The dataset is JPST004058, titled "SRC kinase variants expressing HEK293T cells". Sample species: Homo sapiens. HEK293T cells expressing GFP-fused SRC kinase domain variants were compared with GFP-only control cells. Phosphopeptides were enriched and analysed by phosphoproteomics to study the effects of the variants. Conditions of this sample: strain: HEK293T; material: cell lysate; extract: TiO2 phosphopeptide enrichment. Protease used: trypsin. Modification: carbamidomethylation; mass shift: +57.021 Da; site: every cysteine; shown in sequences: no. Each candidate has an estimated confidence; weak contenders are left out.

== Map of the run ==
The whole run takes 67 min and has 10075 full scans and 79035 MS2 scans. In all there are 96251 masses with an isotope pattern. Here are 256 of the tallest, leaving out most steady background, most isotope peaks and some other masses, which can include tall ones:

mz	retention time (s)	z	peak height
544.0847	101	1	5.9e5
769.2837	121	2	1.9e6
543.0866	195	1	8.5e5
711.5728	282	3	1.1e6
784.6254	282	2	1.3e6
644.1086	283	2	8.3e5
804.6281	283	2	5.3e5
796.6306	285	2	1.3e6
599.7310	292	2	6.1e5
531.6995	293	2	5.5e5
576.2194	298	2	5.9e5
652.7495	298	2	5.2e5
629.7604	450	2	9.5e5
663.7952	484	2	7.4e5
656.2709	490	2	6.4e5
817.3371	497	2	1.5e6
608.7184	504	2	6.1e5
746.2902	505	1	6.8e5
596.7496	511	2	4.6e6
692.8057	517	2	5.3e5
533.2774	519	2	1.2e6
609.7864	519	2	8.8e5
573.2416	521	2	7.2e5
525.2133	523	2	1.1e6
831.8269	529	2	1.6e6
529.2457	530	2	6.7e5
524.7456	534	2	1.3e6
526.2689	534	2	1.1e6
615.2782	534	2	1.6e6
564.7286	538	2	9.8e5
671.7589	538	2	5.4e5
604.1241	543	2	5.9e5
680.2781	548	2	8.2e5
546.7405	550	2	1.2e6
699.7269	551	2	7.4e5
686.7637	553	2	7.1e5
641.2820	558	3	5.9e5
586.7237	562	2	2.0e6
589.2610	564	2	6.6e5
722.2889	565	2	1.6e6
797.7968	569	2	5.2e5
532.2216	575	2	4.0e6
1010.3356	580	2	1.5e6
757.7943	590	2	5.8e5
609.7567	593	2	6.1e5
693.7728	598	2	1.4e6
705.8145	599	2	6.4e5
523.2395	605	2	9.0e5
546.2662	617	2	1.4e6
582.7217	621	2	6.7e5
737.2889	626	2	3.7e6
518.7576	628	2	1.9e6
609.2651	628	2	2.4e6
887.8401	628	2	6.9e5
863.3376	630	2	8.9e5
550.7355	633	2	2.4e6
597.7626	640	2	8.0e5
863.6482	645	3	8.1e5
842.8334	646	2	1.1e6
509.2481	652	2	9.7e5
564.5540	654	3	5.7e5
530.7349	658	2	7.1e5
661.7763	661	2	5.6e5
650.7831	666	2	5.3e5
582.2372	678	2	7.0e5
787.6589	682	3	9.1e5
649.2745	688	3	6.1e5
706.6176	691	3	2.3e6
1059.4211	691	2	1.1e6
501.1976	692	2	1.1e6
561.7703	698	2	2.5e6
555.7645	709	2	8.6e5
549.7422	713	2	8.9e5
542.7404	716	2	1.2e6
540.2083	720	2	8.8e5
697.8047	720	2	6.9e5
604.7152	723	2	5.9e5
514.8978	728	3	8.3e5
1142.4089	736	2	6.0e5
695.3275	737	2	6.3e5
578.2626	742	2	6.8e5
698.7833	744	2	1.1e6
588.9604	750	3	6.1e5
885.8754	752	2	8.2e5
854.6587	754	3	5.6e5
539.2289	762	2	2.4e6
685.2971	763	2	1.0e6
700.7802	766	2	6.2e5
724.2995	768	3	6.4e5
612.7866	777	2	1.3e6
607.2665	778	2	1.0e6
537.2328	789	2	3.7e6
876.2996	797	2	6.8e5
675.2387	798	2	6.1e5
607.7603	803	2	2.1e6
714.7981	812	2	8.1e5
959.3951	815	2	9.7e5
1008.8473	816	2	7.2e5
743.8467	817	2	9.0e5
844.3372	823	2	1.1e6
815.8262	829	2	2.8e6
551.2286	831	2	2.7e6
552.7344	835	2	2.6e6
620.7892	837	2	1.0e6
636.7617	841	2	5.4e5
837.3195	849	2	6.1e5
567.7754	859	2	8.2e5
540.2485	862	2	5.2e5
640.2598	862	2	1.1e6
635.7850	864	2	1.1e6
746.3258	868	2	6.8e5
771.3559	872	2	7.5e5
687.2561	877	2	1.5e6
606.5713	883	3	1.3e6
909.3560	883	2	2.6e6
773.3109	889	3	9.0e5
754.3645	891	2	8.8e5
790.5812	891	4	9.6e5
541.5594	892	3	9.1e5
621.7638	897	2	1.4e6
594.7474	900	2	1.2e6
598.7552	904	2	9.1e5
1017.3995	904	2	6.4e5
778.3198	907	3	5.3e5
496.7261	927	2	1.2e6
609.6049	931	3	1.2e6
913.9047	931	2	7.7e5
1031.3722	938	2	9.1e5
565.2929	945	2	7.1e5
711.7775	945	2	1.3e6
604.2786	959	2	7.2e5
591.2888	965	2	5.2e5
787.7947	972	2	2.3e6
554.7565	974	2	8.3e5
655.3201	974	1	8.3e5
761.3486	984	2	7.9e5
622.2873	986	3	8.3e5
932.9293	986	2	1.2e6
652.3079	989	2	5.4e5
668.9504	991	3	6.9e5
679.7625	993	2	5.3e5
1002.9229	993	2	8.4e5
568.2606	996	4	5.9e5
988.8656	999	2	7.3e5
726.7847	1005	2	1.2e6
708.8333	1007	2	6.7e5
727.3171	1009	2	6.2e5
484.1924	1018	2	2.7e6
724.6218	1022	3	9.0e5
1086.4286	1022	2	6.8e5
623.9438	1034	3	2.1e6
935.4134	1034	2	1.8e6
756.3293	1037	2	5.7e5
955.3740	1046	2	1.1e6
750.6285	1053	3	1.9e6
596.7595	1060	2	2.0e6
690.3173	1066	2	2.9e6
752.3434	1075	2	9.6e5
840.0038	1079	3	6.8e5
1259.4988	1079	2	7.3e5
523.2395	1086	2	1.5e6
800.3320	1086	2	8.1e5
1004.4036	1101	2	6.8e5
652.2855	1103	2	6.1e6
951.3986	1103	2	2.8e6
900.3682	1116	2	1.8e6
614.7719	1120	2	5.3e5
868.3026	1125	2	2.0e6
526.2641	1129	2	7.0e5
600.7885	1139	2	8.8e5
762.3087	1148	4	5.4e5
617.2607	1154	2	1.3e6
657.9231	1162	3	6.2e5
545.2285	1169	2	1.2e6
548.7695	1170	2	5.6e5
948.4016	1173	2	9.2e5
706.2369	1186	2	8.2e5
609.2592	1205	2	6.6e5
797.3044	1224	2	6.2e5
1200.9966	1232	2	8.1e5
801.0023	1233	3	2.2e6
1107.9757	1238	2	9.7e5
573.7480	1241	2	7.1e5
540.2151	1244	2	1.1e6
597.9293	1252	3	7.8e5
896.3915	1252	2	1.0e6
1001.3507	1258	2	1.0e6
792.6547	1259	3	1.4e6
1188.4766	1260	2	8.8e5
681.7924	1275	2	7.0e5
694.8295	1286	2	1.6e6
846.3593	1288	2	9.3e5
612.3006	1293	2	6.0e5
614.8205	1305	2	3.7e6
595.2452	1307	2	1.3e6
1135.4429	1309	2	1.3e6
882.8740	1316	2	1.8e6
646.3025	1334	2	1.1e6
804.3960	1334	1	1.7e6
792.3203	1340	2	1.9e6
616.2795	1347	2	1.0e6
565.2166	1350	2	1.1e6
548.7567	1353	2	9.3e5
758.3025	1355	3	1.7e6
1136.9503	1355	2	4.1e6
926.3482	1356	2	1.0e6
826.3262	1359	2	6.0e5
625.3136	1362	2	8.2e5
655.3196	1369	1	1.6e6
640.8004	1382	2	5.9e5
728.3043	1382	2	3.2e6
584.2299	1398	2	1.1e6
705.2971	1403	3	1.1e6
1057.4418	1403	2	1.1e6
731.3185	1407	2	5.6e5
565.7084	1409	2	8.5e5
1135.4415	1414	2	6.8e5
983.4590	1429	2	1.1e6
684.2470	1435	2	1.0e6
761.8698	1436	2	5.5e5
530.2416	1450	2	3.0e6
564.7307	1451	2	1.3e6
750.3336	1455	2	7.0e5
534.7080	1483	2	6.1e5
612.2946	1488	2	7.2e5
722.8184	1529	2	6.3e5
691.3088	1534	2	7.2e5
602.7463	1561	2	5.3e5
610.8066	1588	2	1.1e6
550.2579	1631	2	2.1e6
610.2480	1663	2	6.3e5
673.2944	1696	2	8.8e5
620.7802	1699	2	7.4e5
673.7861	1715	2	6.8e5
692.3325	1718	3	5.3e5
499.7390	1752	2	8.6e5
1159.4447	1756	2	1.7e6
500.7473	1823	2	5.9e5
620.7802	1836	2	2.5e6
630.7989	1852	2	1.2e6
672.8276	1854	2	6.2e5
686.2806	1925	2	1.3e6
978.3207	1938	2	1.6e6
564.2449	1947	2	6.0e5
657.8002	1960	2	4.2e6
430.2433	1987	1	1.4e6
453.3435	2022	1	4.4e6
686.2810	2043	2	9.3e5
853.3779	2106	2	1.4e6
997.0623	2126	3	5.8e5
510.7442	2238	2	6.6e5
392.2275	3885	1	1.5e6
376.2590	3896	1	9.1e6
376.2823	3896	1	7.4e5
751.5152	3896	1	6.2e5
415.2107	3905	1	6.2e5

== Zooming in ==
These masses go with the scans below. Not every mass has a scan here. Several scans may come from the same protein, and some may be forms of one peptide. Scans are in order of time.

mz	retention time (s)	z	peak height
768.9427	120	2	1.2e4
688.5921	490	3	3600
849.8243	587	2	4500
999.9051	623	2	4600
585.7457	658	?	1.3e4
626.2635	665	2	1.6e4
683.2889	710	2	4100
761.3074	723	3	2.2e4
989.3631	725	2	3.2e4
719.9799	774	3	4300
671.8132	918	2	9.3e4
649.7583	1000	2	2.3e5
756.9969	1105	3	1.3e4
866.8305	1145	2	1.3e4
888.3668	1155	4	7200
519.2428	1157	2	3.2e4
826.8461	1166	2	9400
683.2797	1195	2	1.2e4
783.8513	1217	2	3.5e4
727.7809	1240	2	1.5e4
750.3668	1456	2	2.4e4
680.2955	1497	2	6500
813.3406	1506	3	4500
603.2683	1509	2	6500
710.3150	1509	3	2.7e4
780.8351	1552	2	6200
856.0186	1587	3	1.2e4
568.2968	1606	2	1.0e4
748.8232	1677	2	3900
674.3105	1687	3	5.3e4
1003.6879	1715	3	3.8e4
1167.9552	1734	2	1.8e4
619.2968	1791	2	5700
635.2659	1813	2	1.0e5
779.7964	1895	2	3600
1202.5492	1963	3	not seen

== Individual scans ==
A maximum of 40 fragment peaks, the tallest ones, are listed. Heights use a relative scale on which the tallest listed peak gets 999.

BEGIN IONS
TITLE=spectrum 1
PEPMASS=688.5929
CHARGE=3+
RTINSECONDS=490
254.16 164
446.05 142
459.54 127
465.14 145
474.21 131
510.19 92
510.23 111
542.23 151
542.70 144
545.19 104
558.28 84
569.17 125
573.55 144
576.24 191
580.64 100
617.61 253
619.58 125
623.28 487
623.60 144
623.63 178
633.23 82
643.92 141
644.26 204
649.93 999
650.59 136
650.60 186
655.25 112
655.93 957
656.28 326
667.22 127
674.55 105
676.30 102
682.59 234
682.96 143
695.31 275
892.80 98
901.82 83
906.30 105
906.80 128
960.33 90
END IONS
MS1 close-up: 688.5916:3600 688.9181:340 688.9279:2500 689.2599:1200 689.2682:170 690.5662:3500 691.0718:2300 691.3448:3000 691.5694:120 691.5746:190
ID: RPESSS(+79.97)S(+79.97)PESSSGHTEDK (0.15) / RPES(+79.97)SSS(+79.97)PESSSGHTEDK (0.10) / RPESS(+79.97)SS(+79.97)PESSSGHTEDK (0.10)
The peaks do not settle the modification site.
Protein: Homeobox protein Hox-A11 (HOXA11, P31270), if the peptide is right
Fragment assignments (first sequence): b2 at 254.16 | y9(2+) at 474.21 | b9-H3PO4(2+) at 510.19 | parent-H3PO4(3+) at 655.93 | parent-H2O(3+) at 682.59 | b16-H2O(2+) at 892.80 | b16(2+) at 901.82

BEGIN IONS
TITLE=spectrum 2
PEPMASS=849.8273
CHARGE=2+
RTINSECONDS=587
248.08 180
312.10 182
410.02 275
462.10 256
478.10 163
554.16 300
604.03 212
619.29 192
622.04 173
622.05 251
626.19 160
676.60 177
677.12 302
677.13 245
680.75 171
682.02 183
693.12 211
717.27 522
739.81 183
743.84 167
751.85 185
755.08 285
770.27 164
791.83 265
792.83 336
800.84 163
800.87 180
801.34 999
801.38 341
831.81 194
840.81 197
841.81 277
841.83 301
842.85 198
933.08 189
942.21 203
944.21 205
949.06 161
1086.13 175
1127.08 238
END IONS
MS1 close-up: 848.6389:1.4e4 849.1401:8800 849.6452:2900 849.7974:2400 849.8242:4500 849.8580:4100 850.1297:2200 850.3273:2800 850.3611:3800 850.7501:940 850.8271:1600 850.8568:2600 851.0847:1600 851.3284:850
ID: RDS(+79.97)DAGSSTPTTS(+79.97)TR (0.10) / RDS(+79.97)DAGSS(+79.97)TPTTSTR (0.10) / RDS(+79.97)DAGS(+79.97)STPTTSTR (0.05) / RDS(+79.97)DAGSST(+79.97)PTTSTR (0.05)
The peaks do not settle the modification site.
Protein: SWI/SNF-related matrix-associated actin-dependent regulator of chromatin subfamily A member 4 (SMARCA4, P51532), if the peptide is right
Fragment assignments (first sequence): b4 at 554.16 | parent-H3PO4(2+) at 800.84 | parent-H2O(2+) at 840.81

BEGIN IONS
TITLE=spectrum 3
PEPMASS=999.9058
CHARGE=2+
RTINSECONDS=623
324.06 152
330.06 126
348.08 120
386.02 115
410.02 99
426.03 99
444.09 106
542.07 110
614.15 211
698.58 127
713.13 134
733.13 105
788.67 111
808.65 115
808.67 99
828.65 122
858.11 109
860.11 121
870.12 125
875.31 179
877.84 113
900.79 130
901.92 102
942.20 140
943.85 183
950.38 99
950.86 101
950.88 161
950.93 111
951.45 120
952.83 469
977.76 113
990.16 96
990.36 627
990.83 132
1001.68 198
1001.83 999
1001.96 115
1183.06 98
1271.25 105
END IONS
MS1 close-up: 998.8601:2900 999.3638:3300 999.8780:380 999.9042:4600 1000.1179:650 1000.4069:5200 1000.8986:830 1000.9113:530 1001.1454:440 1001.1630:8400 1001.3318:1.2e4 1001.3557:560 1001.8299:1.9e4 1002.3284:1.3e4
ID: none found

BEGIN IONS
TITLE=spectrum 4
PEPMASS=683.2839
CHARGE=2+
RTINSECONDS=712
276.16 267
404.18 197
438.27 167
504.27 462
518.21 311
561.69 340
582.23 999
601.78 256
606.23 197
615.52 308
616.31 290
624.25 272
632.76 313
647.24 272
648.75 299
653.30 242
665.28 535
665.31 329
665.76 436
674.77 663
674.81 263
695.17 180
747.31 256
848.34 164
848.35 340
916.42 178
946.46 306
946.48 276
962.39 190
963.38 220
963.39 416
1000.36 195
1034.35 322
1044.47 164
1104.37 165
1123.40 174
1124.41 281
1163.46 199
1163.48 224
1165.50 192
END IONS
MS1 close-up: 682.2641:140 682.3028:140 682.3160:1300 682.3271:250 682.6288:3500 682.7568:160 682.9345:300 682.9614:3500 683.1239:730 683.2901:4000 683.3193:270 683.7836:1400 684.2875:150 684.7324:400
ID: TTSNNTY(+79.97)EVEK (0.95)
Protein: DNA-directed RNA polymerase III subunit RPC1 (POLR3A, O14802)
Fragment assignments: y2 at 276.16 | y4 at 504.27 | y9(2+) at 582.23 | y10(2+) at 632.76 | parent-NH3(2+) at 674.77 | y6 at 848.35 | y7 at 962.39 | y9 at 1163.46

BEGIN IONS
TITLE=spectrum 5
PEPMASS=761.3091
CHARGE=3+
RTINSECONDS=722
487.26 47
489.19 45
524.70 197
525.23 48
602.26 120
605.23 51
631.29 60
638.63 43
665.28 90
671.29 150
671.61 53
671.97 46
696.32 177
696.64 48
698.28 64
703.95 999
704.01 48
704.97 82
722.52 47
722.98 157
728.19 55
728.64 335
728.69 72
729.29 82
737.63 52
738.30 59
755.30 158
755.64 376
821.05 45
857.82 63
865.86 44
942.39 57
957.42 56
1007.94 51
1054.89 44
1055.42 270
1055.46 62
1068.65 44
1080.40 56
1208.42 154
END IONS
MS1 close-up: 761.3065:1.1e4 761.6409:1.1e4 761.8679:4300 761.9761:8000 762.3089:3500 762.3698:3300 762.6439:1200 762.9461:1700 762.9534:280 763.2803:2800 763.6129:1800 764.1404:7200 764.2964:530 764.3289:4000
ID: ATPAQT(+79.97)PRSEDARS(+79.97)S(+79.97)PSQR (0.20) / ATPAQTPRS(+79.97)EDARS(+79.97)S(+79.97)PSQR (0.15) / ATPAQT(+79.97)PRSEDARSS(+79.97)PS(+79.97)QR (0.05)
The peaks do not settle the modification site.
Protein: DNA replication licensing factor MCM4 (MCM4, P33991), if the peptide is right
Fragment assignments (first sequence): y4 at 487.26 | y7(2+) at 489.19 | y8(2+) at 524.70 | y17(3+) at 703.95 | parent-H3PO4(3+) at 728.64 | b7-H2O at 729.29 | y18(3+) at 737.63 | parent-H2O(3+) at 755.30 | parent-NH3(3+) at 755.64 | y17(2+) at 1055.42

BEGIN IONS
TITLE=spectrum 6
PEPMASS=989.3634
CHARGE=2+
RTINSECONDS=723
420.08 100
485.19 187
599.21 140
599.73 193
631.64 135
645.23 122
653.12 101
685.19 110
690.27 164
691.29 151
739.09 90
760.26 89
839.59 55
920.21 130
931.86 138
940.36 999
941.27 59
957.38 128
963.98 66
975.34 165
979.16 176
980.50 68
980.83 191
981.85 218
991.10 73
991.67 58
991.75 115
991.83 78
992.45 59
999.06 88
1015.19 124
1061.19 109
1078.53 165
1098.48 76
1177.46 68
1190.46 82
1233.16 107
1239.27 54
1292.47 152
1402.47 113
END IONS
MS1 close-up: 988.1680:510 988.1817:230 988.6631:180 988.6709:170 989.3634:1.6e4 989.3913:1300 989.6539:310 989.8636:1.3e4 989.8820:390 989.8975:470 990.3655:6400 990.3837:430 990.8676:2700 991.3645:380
ID: (-17.03)-QNGSNDSDRYS(+79.97)DNEEGK (0.45) / (-17.03)-QNGSNDSDRY(+79.97)SDNEEGK (0.45)
The peaks do not settle the modification site.
Protein: Lamina-associated polypeptide 2, isoform alpha (TMPO, P42166)
Fragment assignments (first sequence): b6 at 599.21 | y6 at 691.29 | b9 at 957.38 | y9 at 1177.46 | b12 at 1402.47

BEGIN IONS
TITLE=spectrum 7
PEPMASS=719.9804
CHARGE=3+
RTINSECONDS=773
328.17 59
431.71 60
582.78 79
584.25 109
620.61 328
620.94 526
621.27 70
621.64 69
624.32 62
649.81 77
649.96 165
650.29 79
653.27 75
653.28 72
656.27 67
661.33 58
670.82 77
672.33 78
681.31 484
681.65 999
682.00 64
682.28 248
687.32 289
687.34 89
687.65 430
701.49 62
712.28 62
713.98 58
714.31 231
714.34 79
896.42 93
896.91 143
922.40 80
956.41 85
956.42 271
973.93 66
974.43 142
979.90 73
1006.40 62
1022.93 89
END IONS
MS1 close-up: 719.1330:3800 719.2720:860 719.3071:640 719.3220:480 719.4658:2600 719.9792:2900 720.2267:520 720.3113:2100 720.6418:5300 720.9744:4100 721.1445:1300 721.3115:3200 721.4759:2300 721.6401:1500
ID: LS(+79.97)SGNEENKKEEDNDEIK (0.35) / LSS(+79.97)GNEENKKEEDNDEIK (0.25)
The peaks do not settle the modification site.
Protein: Cysteine and histidine-rich domain-containing protein 1 (CHORDC1, Q9UHD1), if the peptide is right
Fragment assignments (first sequence): b10(2+) at 584.25 | y11-H2O(2+) at 672.33 | y17(3+) at 682.28 | parent-H3PO4(3+) at 687.32 | parent-H3PO4(3+) M+1 at 687.65 | parent-H2O(3+) at 713.98 | parent-NH3(3+) at 714.31 | y17-H3PO4(2+) at 973.93 | y17-H3PO4(2+) M+1 at 974.43 | b17(2+) at 1006.40 | y17(2+) at 1022.93

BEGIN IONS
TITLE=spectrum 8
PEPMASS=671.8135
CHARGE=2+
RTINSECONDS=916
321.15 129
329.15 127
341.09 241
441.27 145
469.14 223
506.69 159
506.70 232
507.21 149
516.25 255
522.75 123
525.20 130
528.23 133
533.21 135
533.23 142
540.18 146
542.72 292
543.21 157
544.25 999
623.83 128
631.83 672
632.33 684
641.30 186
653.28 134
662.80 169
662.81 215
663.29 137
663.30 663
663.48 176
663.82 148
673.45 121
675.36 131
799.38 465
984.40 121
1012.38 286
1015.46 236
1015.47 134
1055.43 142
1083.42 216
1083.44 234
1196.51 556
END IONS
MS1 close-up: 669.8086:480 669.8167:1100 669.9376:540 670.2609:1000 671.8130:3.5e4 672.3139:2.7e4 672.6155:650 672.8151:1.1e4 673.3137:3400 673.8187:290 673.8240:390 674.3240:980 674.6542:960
ID: RGDSQPY(+79.97)QALK (0.99)
Protein: WW domain-containing adapter protein with coiled-coil (WAC, Q9BTA9)
Fragment assignments: b6(2+) at 321.15 | b3 at 329.15 | int. PY(+79.97) at 341.09 | b8(2+) at 506.70 | a5 at 516.25 | b9-H2O(2+) at 533.21 | int. PY(+79.97)QA at 540.18 | b5 at 544.25 | b6 at 641.30 | parent-H2O(2+) at 662.80 | parent-NH3(2+) at 663.30 | y6 at 799.38 | a8 at 984.40 | b8 at 1012.38 | a9 at 1055.43 | b9 at 1083.42 | b10 at 1196.51

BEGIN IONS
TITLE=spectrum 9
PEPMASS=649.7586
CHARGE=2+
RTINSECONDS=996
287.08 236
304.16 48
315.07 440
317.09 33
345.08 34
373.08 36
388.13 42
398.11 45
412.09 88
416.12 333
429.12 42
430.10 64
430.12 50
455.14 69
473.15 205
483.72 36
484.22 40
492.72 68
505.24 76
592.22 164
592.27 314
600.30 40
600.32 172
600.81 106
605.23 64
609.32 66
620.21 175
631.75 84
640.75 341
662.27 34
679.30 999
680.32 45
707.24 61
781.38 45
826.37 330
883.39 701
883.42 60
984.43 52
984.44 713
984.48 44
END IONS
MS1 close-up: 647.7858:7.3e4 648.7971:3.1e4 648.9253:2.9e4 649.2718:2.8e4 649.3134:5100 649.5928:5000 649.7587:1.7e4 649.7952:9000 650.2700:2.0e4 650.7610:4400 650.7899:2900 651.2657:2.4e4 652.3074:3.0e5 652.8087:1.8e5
ID: AY(+79.97)TGFSSNSER (0.99)
Protein: Protein phosphatase 1G (PPM1G, O15355)
Fragment assignments: a2 at 287.08 | y2 at 304.16 | b2 at 315.07 | a3 at 388.13 | b3-H2O at 398.11 | b3 at 416.12 | b4-H2O at 455.14 | b4 at 473.15 | y9-H2O(2+) at 483.72 | y9-NH3(2+) at 484.22 | y9(2+) at 492.72 | y4 at 505.24 | a5 at 592.22 | y5 at 592.27 | y10-H2O(2+) at 605.23 | b5 at 620.21 | parent-H2O(2+) at 640.75 | y6-NH3 at 662.27 | y6 at 679.30 | b6 at 707.24 | y7 at 826.37 | y8 at 883.39 | y9 at 984.44

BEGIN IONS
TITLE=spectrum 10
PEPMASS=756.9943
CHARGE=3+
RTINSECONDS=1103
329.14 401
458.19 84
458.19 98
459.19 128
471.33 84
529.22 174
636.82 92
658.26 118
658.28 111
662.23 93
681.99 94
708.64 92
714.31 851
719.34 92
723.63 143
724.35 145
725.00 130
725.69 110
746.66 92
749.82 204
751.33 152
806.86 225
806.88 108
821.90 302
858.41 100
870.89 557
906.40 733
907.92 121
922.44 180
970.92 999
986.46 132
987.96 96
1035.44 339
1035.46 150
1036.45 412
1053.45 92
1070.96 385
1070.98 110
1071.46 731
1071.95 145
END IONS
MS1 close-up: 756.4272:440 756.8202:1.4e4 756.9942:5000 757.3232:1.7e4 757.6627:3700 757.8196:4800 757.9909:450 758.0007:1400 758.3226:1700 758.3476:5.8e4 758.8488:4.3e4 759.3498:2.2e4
ID: GAAEEAELEDS(+79.97)DDEEKPVKQ (0.65)
Protein: Tuftelin-interacting protein 11 (TFIP11, Q9UBB9), if the peptide is right
Fragment assignments: b4 at 329.14 | b5 at 458.19 | b6 at 529.22 | b7 at 658.26

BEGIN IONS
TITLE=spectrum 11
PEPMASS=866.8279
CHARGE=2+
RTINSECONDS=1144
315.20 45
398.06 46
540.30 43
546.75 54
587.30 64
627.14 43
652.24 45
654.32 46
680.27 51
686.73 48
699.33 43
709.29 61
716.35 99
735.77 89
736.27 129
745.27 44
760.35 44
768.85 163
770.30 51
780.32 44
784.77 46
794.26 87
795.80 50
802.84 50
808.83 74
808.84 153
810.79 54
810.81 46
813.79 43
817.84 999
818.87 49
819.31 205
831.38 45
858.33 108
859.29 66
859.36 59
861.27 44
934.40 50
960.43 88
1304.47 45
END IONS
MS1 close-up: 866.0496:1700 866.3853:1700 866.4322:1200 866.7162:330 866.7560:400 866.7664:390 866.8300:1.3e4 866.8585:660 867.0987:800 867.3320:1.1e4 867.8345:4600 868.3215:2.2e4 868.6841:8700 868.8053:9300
ID: GSGDISS(+79.97)DSIDHS(+79.97)PAK (0.15) / GSGDISS(+79.97)DS(+79.97)IDHSPAK (0.15) / GSGDIS(+79.97)SDS(+79.97)IDHSPAK (0.15) / GSGDIS(+79.97)SDSIDHS(+79.97)PAK (0.10)
The peaks do not settle the modification site.
Protein: Histone-lysine N-methyltransferase SUV39H2 (SUV39H2, Q9H5I1), if the peptide is right
Fragment assignments (first sequence): y3 at 315.20 | y11(2+) at 652.24 | b15-H2O(2+) at 784.77 | parent-H3PO4(2+) at 817.84 | parent-NH3(2+) at 858.33 | y8 at 934.40

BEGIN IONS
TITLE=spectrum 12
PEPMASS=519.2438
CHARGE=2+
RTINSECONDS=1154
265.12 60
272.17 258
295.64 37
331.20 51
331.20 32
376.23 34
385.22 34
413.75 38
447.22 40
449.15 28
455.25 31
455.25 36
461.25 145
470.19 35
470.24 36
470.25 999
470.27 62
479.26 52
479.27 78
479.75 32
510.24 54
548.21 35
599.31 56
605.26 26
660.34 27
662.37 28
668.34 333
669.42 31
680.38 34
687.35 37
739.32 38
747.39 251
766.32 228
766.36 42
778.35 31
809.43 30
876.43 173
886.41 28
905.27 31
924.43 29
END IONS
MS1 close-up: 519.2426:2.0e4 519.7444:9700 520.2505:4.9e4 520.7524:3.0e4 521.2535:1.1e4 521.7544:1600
ID: (+42.01)-AESLRS(+79.97)PR (0.90)
Protein: RPA-interacting protein (RPAIN, Q86UA6)
Fragment assignments: y2 at 272.17 | parent-H3PO4(2+) at 470.25 | parent-H2O(2+) at 510.24 | b5 at 599.31 | b6-H3PO4 at 668.34 | b6 at 766.32 | y6-NH3 at 778.35 | y7 at 924.43

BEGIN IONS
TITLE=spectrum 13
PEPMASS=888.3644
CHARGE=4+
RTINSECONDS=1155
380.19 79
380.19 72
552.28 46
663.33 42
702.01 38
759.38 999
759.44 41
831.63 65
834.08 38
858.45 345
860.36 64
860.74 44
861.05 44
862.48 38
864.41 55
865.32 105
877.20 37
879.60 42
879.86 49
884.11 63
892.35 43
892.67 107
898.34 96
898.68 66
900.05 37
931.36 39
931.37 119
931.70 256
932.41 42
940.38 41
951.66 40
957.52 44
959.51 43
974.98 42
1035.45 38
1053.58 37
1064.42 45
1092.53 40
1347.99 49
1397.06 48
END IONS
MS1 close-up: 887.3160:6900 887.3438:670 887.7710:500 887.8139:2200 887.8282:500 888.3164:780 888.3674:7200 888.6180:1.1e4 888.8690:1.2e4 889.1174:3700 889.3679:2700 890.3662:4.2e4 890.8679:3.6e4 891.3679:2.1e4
ID: S(+79.97)SSQRS(+79.97)PSPGPNHTSNSSNAS(+79.97)NATVVPQNSSAR (0.05) / S(+79.97)SSQRSPS(+79.97)PGPNHTSNSSNAS(+79.97)NATVVPQNSSAR (0.05) / S(+79.97)S(+79.97)SQRSPS(+79.97)PGPNHTSNSSNASNATVVPQNSSAR (0.05) / S(+79.97)S(+79.97)SQRS(+79.97)PSPGPNHTSNSSNASNATVVPQNSSAR (0.05)
The peaks do not settle the modification site.
Protein: WW domain-containing adapter protein with coiled-coil (WAC, Q9BTA9), if the peptide is right
Fragment assignments (first sequence): y7(2+) at 380.19 | y7 at 759.38 | b23(3+) at 831.63 | y8 at 858.45 | b24(3+) at 865.32 | parent-NH3(4+) at 884.11 | b25(3+) at 898.34 | b26(3+) at 931.36 | y9 at 957.52

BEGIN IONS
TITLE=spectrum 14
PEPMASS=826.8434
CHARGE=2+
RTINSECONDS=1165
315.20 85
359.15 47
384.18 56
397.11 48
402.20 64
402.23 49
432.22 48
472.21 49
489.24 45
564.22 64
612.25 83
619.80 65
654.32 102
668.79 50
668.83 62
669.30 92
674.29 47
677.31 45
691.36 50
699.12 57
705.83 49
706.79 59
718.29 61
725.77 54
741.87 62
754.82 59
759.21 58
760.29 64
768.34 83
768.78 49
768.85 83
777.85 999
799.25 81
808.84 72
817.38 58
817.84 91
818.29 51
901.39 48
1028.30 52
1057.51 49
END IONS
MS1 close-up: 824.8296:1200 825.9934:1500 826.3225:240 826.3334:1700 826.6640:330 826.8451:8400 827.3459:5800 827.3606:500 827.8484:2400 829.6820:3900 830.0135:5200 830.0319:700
ID: GSGDISS(+79.97)DSIDHSPAK (0.40) / GSGDIS(+79.97)SDSIDHSPAK (0.40) / GSGDISSDS(+79.97)IDHSPAK (0.20)
The peaks do not settle the modification site.
Protein: Histone-lysine N-methyltransferase SUV39H2 (SUV39H2, Q9H5I1)
Fragment assignments (first sequence): y3 at 315.20 | y4 at 402.23 | y11(2+) at 612.25 | y12-H3PO4(2+) at 619.80 | y6 at 654.32 | y12(2+) at 668.79 | b14-H3PO4(2+) at 669.30 | y13-H3PO4(2+) at 677.31 | y14-H3PO4(2+) at 705.83 | y14(2+) at 754.82 | parent-H3PO4(2+) at 777.85 | b8 at 799.25 | parent-H2O(2+) at 817.84 | b10-H3PO4 at 901.39

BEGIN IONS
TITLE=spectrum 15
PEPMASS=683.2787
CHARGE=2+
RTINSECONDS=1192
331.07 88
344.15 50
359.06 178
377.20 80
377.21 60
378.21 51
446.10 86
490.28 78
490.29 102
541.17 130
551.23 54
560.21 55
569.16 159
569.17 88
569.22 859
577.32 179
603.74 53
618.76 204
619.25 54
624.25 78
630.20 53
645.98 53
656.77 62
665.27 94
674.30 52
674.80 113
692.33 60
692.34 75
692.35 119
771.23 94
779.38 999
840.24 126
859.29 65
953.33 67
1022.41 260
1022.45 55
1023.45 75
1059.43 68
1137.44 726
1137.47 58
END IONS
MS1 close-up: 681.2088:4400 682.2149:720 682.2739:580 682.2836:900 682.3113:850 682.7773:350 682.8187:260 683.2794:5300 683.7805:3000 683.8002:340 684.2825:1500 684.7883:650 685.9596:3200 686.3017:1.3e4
ID: EVDY(+79.97)SDSLTEK (0.99)
Protein: SWI/SNF-related matrix-associated actin-dependent regulator of chromatin subfamily A member 4 (SMARCA4, P51532)
Fragment assignments: b3 at 344.15 | int. DY(+79.97)S at 446.10 | y4 at 490.29 | y9-H2O(2+) at 560.21 | b4-H2O at 569.16 | y9(2+) at 569.22 | y5 at 577.32 | y10(2+) at 618.76 | y6 at 692.35 | b6-H2O at 771.23 | y7 at 779.38 | y8 at 1022.41 | y9 at 1137.44

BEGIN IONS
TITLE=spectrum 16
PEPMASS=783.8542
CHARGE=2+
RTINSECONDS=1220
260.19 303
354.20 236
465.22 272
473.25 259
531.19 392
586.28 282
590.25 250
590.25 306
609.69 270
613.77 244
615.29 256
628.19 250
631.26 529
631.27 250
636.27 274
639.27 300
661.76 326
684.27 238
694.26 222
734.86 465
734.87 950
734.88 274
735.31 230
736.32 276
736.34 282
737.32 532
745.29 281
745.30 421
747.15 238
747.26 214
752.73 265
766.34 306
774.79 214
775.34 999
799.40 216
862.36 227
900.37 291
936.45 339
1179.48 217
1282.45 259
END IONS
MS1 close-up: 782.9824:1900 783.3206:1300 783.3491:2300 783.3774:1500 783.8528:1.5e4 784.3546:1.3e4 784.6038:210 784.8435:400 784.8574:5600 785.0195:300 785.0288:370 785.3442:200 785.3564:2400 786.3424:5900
ID: HRLDLGEDY(+79.97)PSGK (0.60)
Protein: ATP-dependent RNA helicase DHX15 (DHX15, O43143), if the peptide is right
Fragment assignments: b9(2+) at 590.25 | y5 at 631.26 | parent-H3PO4(2+) at 734.87 | parent-NH3(2+) at 775.34 | b8 at 936.45 | b9 at 1179.48

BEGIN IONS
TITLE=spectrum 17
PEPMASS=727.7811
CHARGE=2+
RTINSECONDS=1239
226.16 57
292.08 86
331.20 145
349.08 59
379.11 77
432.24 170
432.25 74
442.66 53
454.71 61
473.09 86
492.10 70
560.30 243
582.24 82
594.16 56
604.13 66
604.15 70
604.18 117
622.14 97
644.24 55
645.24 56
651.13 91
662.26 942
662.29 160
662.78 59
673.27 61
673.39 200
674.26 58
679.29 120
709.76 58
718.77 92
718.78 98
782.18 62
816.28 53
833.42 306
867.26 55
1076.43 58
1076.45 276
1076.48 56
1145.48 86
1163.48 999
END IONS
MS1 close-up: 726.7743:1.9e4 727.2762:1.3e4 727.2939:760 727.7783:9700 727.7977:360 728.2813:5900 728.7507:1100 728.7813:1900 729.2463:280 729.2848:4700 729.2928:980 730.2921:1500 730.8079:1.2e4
ID: MCSY(+79.97)CLQTSPK (0.99)
Protein: Zinc finger MYM-type protein 4 (ZMYM4, Q5VZL5)
Fragment assignments: b2 at 292.08 | y3 at 331.20 | b3 at 379.11 | y4 at 432.24 | y5 at 560.30 | y9(2+) at 582.24 | b4-H2O at 604.13 | int. SY(+79.97)CL at 604.18 | b4 at 622.14 | int. CSY(+79.97)C at 651.13 | y10(2+) at 662.26 | y6 at 673.39 | parent-H2O(2+) at 718.77 | b5 at 782.18 | y7 at 833.42 | y8 at 1076.45 | y9-H2O at 1145.48 | y9 at 1163.48

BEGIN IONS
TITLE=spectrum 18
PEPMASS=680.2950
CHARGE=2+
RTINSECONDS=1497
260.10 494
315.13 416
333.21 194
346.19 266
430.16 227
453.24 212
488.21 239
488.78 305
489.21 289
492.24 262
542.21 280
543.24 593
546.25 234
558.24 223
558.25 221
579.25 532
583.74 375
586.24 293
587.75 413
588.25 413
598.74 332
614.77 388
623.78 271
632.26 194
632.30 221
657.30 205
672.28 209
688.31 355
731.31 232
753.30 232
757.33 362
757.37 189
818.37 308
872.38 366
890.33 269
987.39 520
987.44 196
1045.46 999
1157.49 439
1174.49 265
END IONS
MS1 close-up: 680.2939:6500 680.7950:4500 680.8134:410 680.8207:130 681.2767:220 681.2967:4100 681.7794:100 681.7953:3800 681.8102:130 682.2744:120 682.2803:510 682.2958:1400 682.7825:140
ID: NAEDIEQLY(+79.97)GK (0.99)
Protein: tRNA-splicing endonuclease subunit Sen2 (TSEN2, Q8NCE0)
Fragment assignments: b3 at 315.13 | b4 at 430.16 | b5 at 543.24 | y9(2+) at 587.75 | y9(2+) M+1 at 588.25 | b6 at 672.28 | y5 at 688.31 | y8 at 1045.46 | y9-NH3 at 1157.49 | y9 at 1174.49

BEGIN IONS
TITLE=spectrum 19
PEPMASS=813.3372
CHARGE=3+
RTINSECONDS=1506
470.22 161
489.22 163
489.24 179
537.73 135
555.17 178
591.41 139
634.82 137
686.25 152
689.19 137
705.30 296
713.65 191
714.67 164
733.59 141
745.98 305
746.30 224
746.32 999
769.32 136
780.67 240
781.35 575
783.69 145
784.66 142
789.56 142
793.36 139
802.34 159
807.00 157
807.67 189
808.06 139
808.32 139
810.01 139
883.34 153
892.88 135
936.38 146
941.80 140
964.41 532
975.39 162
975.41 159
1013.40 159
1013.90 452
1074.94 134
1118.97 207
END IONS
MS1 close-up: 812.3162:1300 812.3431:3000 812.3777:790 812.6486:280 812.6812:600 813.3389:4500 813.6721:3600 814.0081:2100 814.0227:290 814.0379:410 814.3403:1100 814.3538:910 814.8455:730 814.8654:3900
ID: SDPLGSTQDHALSQES(+79.97)SEPGCR (0.30) / SDPLGSTQDHALS(+79.97)QESSEPGCR (0.25)
The peaks do not settle the modification site.
Protein: Zinc finger MYM-type protein 4 (ZMYM4, Q5VZL5), if the peptide is right
Fragment assignments (first sequence): b5 at 470.22 | y4 at 489.22 | y6 at 705.30 | y20(3+) at 745.98 | parent-H3PO4(3+) at 780.67 | parent-NH3(3+) at 807.67 | y18-H3PO4(2+) at 964.41 | b18(2+) at 975.39 | y18(2+) at 1013.40

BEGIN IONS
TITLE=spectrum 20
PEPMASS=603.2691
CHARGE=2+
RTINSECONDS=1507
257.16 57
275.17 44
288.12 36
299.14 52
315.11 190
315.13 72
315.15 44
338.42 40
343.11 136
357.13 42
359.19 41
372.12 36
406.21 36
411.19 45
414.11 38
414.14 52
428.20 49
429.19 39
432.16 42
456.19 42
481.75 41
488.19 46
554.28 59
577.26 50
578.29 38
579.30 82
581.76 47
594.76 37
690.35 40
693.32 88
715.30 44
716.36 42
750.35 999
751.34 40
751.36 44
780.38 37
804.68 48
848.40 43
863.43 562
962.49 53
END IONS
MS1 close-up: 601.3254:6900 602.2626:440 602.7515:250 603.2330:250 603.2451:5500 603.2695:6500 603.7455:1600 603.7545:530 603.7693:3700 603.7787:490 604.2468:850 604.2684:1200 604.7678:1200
ID: Y(+79.97)VLGDTAMQK (0.99)
Protein: Ubiquitin-like modifier-activating enzyme 6 (UBA6, A0AVT1)
Fragment assignments: y2-H2O at 257.16 | y2 at 275.17 | int. DTA at 288.12 | a2 at 315.11 | b2 at 343.11 | y3 at 406.21 | a3 at 428.20 | b3 at 456.19 | y9(2+) at 481.75 | parent-H3PO4(2+) at 554.28 | y5 at 578.29 | parent-NH3(2+) at 594.76 | y6 at 693.32 | y7 at 750.35 | y8 at 863.43 | y9 at 962.49

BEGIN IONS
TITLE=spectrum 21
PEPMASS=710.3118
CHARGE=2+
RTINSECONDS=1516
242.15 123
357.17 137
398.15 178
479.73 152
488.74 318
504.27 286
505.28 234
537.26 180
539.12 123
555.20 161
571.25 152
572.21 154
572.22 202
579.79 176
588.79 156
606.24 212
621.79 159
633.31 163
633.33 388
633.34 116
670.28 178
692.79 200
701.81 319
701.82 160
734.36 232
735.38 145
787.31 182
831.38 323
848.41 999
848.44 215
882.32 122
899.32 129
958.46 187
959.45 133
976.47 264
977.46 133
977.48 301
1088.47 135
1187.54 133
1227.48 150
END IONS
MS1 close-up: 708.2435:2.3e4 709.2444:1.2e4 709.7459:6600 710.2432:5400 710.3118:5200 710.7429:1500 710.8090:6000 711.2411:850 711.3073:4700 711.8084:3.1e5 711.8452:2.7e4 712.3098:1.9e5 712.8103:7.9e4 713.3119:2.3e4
ID: Y(+79.97)SLQNTEESLR (0.80) / YS(+79.97)LQNTEESLR (0.15)
The peaks do not settle the modification site.
Protein: Centromere protein M (CENPM, Q9NSP4)
Fragment assignments (first sequence): int. LQ at 242.15 | y8-H2O(2+) at 479.73 | y8(2+) at 488.74 | y4 at 504.27 | b4 at 572.21 | y10-H2O(2+) at 579.79 | y10(2+) at 588.79 | y5 at 633.33 | parent-NH3(2+) at 701.81 | y6 at 734.36 | b6 at 787.31 | y7-NH3 at 831.38 | y7 at 848.41 | b7-NH3 at 899.32 | y8-H2O at 958.46 | y8-NH3 at 959.45 | y8 at 976.47 | y8 M+1 at 977.48 | b10-H2O at 1227.48

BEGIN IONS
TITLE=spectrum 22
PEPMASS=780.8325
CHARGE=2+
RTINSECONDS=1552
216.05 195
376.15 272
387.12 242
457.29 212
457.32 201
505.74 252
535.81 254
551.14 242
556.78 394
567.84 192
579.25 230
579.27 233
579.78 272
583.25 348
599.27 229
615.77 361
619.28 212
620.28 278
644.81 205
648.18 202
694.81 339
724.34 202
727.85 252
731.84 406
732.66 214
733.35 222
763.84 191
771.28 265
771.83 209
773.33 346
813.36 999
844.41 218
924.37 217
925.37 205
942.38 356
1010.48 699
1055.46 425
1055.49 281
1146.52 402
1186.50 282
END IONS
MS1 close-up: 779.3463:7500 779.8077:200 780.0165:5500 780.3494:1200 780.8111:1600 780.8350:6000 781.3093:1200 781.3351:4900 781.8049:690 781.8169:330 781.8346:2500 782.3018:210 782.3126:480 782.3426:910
ID: SSAEMIENTNS(+79.97)LGK (0.75) / SSAEMIENT(+79.97)NSLGK (0.15)
The peaks do not settle the modification site.
Protein: Zinc finger MYM-type protein 4 (ZMYM4, Q5VZL5)
Fragment assignments (first sequence): y12-H3PO4(2+) at 644.81 | parent-H3PO4(2+) at 731.84 | parent-H2O(2+) at 771.83 | y7 at 813.36 | y8-H3PO4 at 844.41 | y8-H2O at 924.37 | y8-NH3 at 925.37 | y8 at 942.38 | y9 at 1055.46 | y10 at 1186.50

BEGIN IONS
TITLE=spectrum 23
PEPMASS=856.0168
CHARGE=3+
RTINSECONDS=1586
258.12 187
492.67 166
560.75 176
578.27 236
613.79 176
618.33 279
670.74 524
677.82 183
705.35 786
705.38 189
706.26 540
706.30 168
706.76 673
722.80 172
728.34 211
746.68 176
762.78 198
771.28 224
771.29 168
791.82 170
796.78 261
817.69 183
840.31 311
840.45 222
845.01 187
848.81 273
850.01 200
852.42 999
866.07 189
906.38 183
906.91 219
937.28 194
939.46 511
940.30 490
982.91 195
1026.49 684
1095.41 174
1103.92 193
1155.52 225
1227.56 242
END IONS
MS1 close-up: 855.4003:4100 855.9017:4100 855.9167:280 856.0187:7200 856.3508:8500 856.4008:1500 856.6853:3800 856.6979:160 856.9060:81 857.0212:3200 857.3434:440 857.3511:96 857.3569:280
ID: AADS(+79.97)QNSGEGNTGAAESSFSQEVSR (0.60) / AADSQNS(+79.97)GEGNTGAAESSFSQEVSR (0.30)
The peaks do not settle the modification site.
Protein: Nucleoprotein TPR (TPR, P12270)
Fragment assignments (first sequence): y10(2+) at 578.27 | y11(2+) at 613.79 | y5 at 618.33 | y13(2+) at 677.82 | y6 at 705.35 | y14(2+) at 728.34 | parent-H2O(3+) at 850.01 | y7 at 852.42 | y18(2+) at 906.91 | y8 at 939.46 | b9 at 940.30 | y9 at 1026.49 | y10 at 1155.52

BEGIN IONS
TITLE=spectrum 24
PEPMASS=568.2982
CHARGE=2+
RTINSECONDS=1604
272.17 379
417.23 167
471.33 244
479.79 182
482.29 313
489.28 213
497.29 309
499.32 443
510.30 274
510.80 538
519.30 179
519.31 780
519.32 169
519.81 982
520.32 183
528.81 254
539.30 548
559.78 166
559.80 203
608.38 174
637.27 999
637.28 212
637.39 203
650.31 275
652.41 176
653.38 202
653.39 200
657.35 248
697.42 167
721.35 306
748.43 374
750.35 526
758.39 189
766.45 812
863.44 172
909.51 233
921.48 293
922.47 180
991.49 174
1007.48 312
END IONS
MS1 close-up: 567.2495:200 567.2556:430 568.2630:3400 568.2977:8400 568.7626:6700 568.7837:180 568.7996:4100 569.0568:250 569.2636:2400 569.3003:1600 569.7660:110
ID: KGSLLPTS(+79.97)PR (0.99)
Protein: Isoform 2 of Bromodomain-containing protein 8 (BRD8, Q9H0E9-2) (or a close relative)
Fragment assignments: y2 at 272.17 | a5 at 471.33 | b5-NH3 at 482.29 | b5 at 499.32 | parent-H3PO4(2+) at 519.31 | parent-H3PO4(2+) M+1 at 519.81 | y5-H3PO4 at 539.30 | parent-NH3(2+) at 559.78 | y5 at 637.27 | b7 at 697.42 | y6 at 750.35 | b8-H3PO4 at 766.45 | y7 at 863.44 | y9-H3PO4 at 909.51 | y9 at 1007.48

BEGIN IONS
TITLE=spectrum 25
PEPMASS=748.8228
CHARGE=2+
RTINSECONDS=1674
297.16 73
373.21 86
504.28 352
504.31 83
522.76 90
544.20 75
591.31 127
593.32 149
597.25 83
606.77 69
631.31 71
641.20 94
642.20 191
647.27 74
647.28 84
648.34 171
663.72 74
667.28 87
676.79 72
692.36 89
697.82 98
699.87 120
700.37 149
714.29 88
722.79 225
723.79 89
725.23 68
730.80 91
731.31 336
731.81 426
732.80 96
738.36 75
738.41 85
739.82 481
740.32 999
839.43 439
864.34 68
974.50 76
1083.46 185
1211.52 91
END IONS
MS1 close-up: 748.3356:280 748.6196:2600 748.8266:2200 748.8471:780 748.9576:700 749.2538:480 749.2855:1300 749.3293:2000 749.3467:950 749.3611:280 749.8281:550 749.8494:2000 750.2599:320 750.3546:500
ID: QGTQY(+79.97)TFSSIER (0.50) / QGT(+79.97)QYTFSSIER (0.40)
The peaks do not settle the modification site.
Protein: FACT complex subunit SSRP1 (SSRP1, Q08945)
Fragment assignments (first sequence): y4 at 504.28 | y5 at 591.31 | y9-NH3(2+) at 597.25 | b5-NH3 at 641.20 | y10-H2O(2+) at 647.28 | y6 at 738.36 | parent-H2O(2+) at 739.82 | parent-NH3(2+) at 740.32 | y7 at 839.43

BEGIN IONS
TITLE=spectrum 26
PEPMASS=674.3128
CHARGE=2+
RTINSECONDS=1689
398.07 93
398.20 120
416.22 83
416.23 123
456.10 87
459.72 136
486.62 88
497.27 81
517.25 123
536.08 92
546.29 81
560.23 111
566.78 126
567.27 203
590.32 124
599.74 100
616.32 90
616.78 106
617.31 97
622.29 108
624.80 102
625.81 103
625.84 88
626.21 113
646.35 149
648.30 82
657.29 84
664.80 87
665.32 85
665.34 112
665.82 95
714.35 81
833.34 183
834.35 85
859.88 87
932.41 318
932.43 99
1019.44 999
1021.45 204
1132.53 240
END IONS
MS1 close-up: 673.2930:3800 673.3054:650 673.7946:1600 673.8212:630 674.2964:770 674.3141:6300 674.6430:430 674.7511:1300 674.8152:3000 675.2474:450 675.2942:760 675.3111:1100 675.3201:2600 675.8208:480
ID: SQISVY(+79.97)SELNK (0.99)
Protein: Nucleolar protein 11 (NOL11, Q9H8H0)
Fragment assignments: b4-H2O at 398.20 | b4 at 416.22 | b5-H2O at 497.27 | y5 at 590.32 | y10-NH3(2+) at 622.29 | y6 at 833.34 | y7 at 932.41 | y8 at 1019.44 | y9 at 1132.53

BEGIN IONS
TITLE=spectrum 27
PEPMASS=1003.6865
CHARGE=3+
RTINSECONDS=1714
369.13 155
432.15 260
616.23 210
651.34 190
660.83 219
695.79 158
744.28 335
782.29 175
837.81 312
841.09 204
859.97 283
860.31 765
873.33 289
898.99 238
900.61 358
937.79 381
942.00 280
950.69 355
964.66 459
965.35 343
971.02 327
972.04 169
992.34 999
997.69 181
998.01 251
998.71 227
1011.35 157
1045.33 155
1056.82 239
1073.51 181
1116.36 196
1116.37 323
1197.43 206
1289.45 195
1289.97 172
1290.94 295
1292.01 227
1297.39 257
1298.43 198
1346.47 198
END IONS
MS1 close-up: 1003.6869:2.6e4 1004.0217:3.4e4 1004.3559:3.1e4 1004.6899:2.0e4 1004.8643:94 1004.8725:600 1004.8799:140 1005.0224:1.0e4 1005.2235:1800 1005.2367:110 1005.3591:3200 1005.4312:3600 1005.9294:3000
ID: EGMNPSY(+79.97)DEY(+79.97)ADSDEDQHDAYLER (0.35) / EGMNPSY(+79.97)DEYADS(+79.97)DEDQHDAYLER (0.10) / EGMNPSYDEY(+79.97)ADS(+79.97)DEDQHDAYLER (0.10)
The peaks do not settle the modification site.
Protein: FACT complex subunit SSRP1 (SSRP1, Q08945), if the peptide is right
Fragment assignments (first sequence): b4 at 432.15 | b6 at 616.23 | y5 at 651.34 | y11(2+) at 695.79 | parent-H3PO4(3+) at 971.02 | parent-H2O(3+) at 997.69 | parent-NH3(3+) at 998.01 | y20(2+) at 1289.45 | y21(2+) at 1346.47

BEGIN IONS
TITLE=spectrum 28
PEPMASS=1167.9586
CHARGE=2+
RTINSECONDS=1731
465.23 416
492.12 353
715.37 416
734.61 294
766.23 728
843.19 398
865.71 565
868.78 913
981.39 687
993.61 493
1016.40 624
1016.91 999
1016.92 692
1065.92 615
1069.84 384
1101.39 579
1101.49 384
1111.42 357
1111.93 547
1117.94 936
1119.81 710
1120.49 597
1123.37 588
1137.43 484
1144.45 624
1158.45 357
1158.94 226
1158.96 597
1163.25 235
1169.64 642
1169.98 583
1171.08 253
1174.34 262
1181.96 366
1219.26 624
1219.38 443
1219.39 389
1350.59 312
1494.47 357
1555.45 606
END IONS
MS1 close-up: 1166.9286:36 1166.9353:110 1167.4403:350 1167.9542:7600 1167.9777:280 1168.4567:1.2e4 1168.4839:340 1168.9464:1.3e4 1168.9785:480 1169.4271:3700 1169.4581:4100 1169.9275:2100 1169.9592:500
ID: TSDAPYDS(+79.97)ADDWSEHISSSGK (0.20) / TSDAPYDSADDWS(+79.97)EHISSSGK (0.15) / TSDAPY(+79.97)DSADDWSEHISSSGK (0.15)
The peaks do not settle the modification site.
Protein: WW domain-containing adapter protein with coiled-coil (WAC, Q9BTA9), if the peptide is right
Fragment assignments (first sequence): y5 at 465.23 | y7 at 715.37 | y18(2+) at 1016.40 | y18(2+) M+1 at 1016.91 | parent-H2O(2+) at 1158.96

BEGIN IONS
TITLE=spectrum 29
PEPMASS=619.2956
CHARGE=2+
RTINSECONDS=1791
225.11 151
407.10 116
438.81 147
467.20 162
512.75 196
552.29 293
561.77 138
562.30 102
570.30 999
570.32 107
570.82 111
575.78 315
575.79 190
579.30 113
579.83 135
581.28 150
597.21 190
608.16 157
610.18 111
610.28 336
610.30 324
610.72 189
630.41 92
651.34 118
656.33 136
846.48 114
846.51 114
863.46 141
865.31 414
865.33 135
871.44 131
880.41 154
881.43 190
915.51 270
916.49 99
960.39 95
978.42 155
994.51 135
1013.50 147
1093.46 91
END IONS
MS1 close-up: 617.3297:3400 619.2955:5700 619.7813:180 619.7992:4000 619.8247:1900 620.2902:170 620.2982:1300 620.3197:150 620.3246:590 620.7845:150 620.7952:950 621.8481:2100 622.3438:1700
ID: SHS(+79.97)SESLGILK (0.85) / SHSS(+79.97)ESLGILK (0.05) / S(+79.97)HSSESLGILK (0.05)
The peaks do not settle the modification site.
Protein: NGFI-A-binding protein 1 (NAB1, Q13506)
Fragment assignments (first sequence): parent-H3PO4(2+) at 570.30 | y10(2+) at 575.78 | parent-H2O(2+) at 610.28 | y6 at 630.41 | y8 at 846.48 | b8 at 865.31 | b9-H3PO4 at 880.41 | y9-H3PO4 at 915.51 | b9-H2O at 960.39 | y9 at 1013.50

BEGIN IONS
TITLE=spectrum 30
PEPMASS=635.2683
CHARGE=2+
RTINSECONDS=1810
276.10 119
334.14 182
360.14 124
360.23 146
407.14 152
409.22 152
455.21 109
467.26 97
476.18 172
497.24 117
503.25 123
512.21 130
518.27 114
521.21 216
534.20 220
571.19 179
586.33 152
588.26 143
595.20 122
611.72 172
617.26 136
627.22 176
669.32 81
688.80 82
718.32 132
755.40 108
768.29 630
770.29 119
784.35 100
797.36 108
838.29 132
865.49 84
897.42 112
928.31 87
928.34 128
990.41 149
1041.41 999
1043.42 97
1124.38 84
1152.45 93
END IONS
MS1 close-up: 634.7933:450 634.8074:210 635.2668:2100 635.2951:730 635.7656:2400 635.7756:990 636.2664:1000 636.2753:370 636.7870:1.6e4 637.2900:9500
ID: VELCSFSGY(+79.97)K (0.90)
Protein: Large ribosomal subunit protein eL24 (RPL24, P83731)
Fragment assignments: y8-H2O(2+) at 512.21 | y8(2+) at 521.21 | y4 at 534.20 | b6-H2O at 718.32 | y6 at 768.29 | y7 at 928.34 | y8 at 1041.41 | y9-H2O at 1152.45

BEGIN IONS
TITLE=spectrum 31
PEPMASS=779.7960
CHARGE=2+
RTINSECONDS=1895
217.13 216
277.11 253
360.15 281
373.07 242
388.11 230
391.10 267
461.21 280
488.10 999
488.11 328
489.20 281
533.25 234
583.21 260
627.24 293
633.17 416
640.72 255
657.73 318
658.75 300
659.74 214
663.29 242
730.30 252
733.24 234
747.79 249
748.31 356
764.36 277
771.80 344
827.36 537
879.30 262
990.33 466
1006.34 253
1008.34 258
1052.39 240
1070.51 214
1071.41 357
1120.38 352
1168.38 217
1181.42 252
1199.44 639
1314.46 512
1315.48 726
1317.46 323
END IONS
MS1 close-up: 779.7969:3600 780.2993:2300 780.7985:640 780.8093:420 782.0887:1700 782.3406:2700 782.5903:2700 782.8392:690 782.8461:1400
ID: MLDEY(+79.97)FEEQM(+15.99)K (0.99)
Protein: Probable ATP-dependent RNA helicase DDX27 (DDX27, Q96GQ7)
Fragment assignments: a2 at 217.13 | b3 at 360.15 | a4 at 461.21 | int. DEY(+79.97) at 488.10 | b4 at 489.20 | y9(2+) at 657.73 | parent-CH4SO(2+) at 747.79 | y6 at 827.36 | b6 at 879.30 | b7-H2O at 990.33 | b7 at 1008.34 | y8-H2O at 1181.42 | y9 at 1314.46

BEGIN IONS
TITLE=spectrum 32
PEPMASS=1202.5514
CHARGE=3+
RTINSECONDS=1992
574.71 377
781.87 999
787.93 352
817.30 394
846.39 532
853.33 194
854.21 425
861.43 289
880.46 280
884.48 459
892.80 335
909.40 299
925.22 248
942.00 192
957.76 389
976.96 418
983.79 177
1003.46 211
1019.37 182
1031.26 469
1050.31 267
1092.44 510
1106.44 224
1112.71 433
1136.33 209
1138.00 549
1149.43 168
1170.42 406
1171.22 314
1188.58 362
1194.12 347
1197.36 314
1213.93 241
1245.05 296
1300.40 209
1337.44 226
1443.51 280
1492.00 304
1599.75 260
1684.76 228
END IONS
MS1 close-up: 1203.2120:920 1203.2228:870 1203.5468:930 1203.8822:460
ID: none found

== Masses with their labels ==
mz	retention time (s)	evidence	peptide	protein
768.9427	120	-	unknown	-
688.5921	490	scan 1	RPESSS(+79.97)S(+79.97)PESSSGHTEDK (only a guess)	HOXA11, if the peptide is right
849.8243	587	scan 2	RDS(+79.97)DAGSSTPTTS(+79.97)TR (only a guess)	SMARCA4, if the peptide is right
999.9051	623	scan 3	unknown	-
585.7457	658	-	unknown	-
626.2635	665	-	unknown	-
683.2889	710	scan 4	TTSNNTY(+79.97)EVEK	POLR3A
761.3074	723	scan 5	ATPAQT(+79.97)PRSEDARS(+79.97)S(+79.97)PSQR (only a guess)	MCM4, if the peptide is right
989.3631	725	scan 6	(-17.03)-QNGSNDSDRYS(+79.97)DNEEGK (site uncertain)	TMPO
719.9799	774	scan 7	LS(+79.97)SGNEENKKEEDNDEIK (only a guess)	CHORDC1, if the peptide is right
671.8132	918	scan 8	RGDSQPY(+79.97)QALK	WAC
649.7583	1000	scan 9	AY(+79.97)TGFSSNSER	PPM1G
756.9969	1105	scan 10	GAAEEAELEDS(+79.97)DDEEKPVKQ (uncertain)	TFIP11, if the peptide is right
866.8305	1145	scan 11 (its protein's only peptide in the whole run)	GSGDISS(+79.97)DSIDHS(+79.97)PAK (only a guess)	SUV39H2, if the peptide is right (rests on one peptide)
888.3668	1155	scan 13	S(+79.97)SSQRS(+79.97)PSPGPNHTSNSSNAS(+79.97)NATVVPQNSSAR (only a guess)	WAC, if the peptide is right
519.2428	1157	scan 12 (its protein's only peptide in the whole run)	(+42.01)-AESLRS(+79.97)PR	RPAIN (rests on one peptide)
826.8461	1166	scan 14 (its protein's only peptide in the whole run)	GSGDISS(+79.97)DSIDHSPAK (site uncertain)	SUV39H2 (rests on one peptide)
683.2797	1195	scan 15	EVDY(+79.97)SDSLTEK	SMARCA4
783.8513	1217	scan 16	HRLDLGEDY(+79.97)PSGK (uncertain)	DHX15, if the peptide is right
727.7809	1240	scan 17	MCSY(+79.97)CLQTSPK	ZMYM4
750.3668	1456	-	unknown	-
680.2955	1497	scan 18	NAEDIEQLY(+79.97)GK	TSEN2
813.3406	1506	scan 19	SDPLGSTQDHALSQES(+79.97)SEPGCR (only a guess)	ZMYM4, if the peptide is right
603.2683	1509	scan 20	Y(+79.97)VLGDTAMQK	UBA6
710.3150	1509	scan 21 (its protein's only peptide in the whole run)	Y(+79.97)SLQNTEESLR (site uncertain)	CENPM (rests on one peptide)
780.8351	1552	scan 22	SSAEMIENTNS(+79.97)LGK (site uncertain)	ZMYM4
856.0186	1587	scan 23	AADS(+79.97)QNSGEGNTGAAESSFSQEVSR (site uncertain)	TPR
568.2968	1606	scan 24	KGSLLPTS(+79.97)PR	BRD8 (or a close relative)
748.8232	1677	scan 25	QGTQY(+79.97)TFSSIER (site uncertain)	SSRP1
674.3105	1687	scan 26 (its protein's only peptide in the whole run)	SQISVY(+79.97)SELNK	NOL11 (rests on one peptide)
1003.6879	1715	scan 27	EGMNPSY(+79.97)DEY(+79.97)ADSDEDQHDAYLER (only a guess)	SSRP1, if the peptide is right
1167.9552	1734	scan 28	TSDAPYDS(+79.97)ADDWSEHISSSGK (only a guess)	WAC, if the peptide is right
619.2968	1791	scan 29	SHS(+79.97)SESLGILK (site uncertain)	NAB1
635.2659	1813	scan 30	VELCSFSGY(+79.97)K	RPL24
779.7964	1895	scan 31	MLDEY(+79.97)FEEQM(+15.99)K	DDX27
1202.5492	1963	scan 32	unknown	-

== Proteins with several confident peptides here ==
- Scans 17 and 22: 2 peptides of Zinc finger MYM-type protein 4 (ZMYM4, Q5VZL5). These scans cover residues 539-552 and 774-784 of its 1548 residues. Scan 19 may belong here too.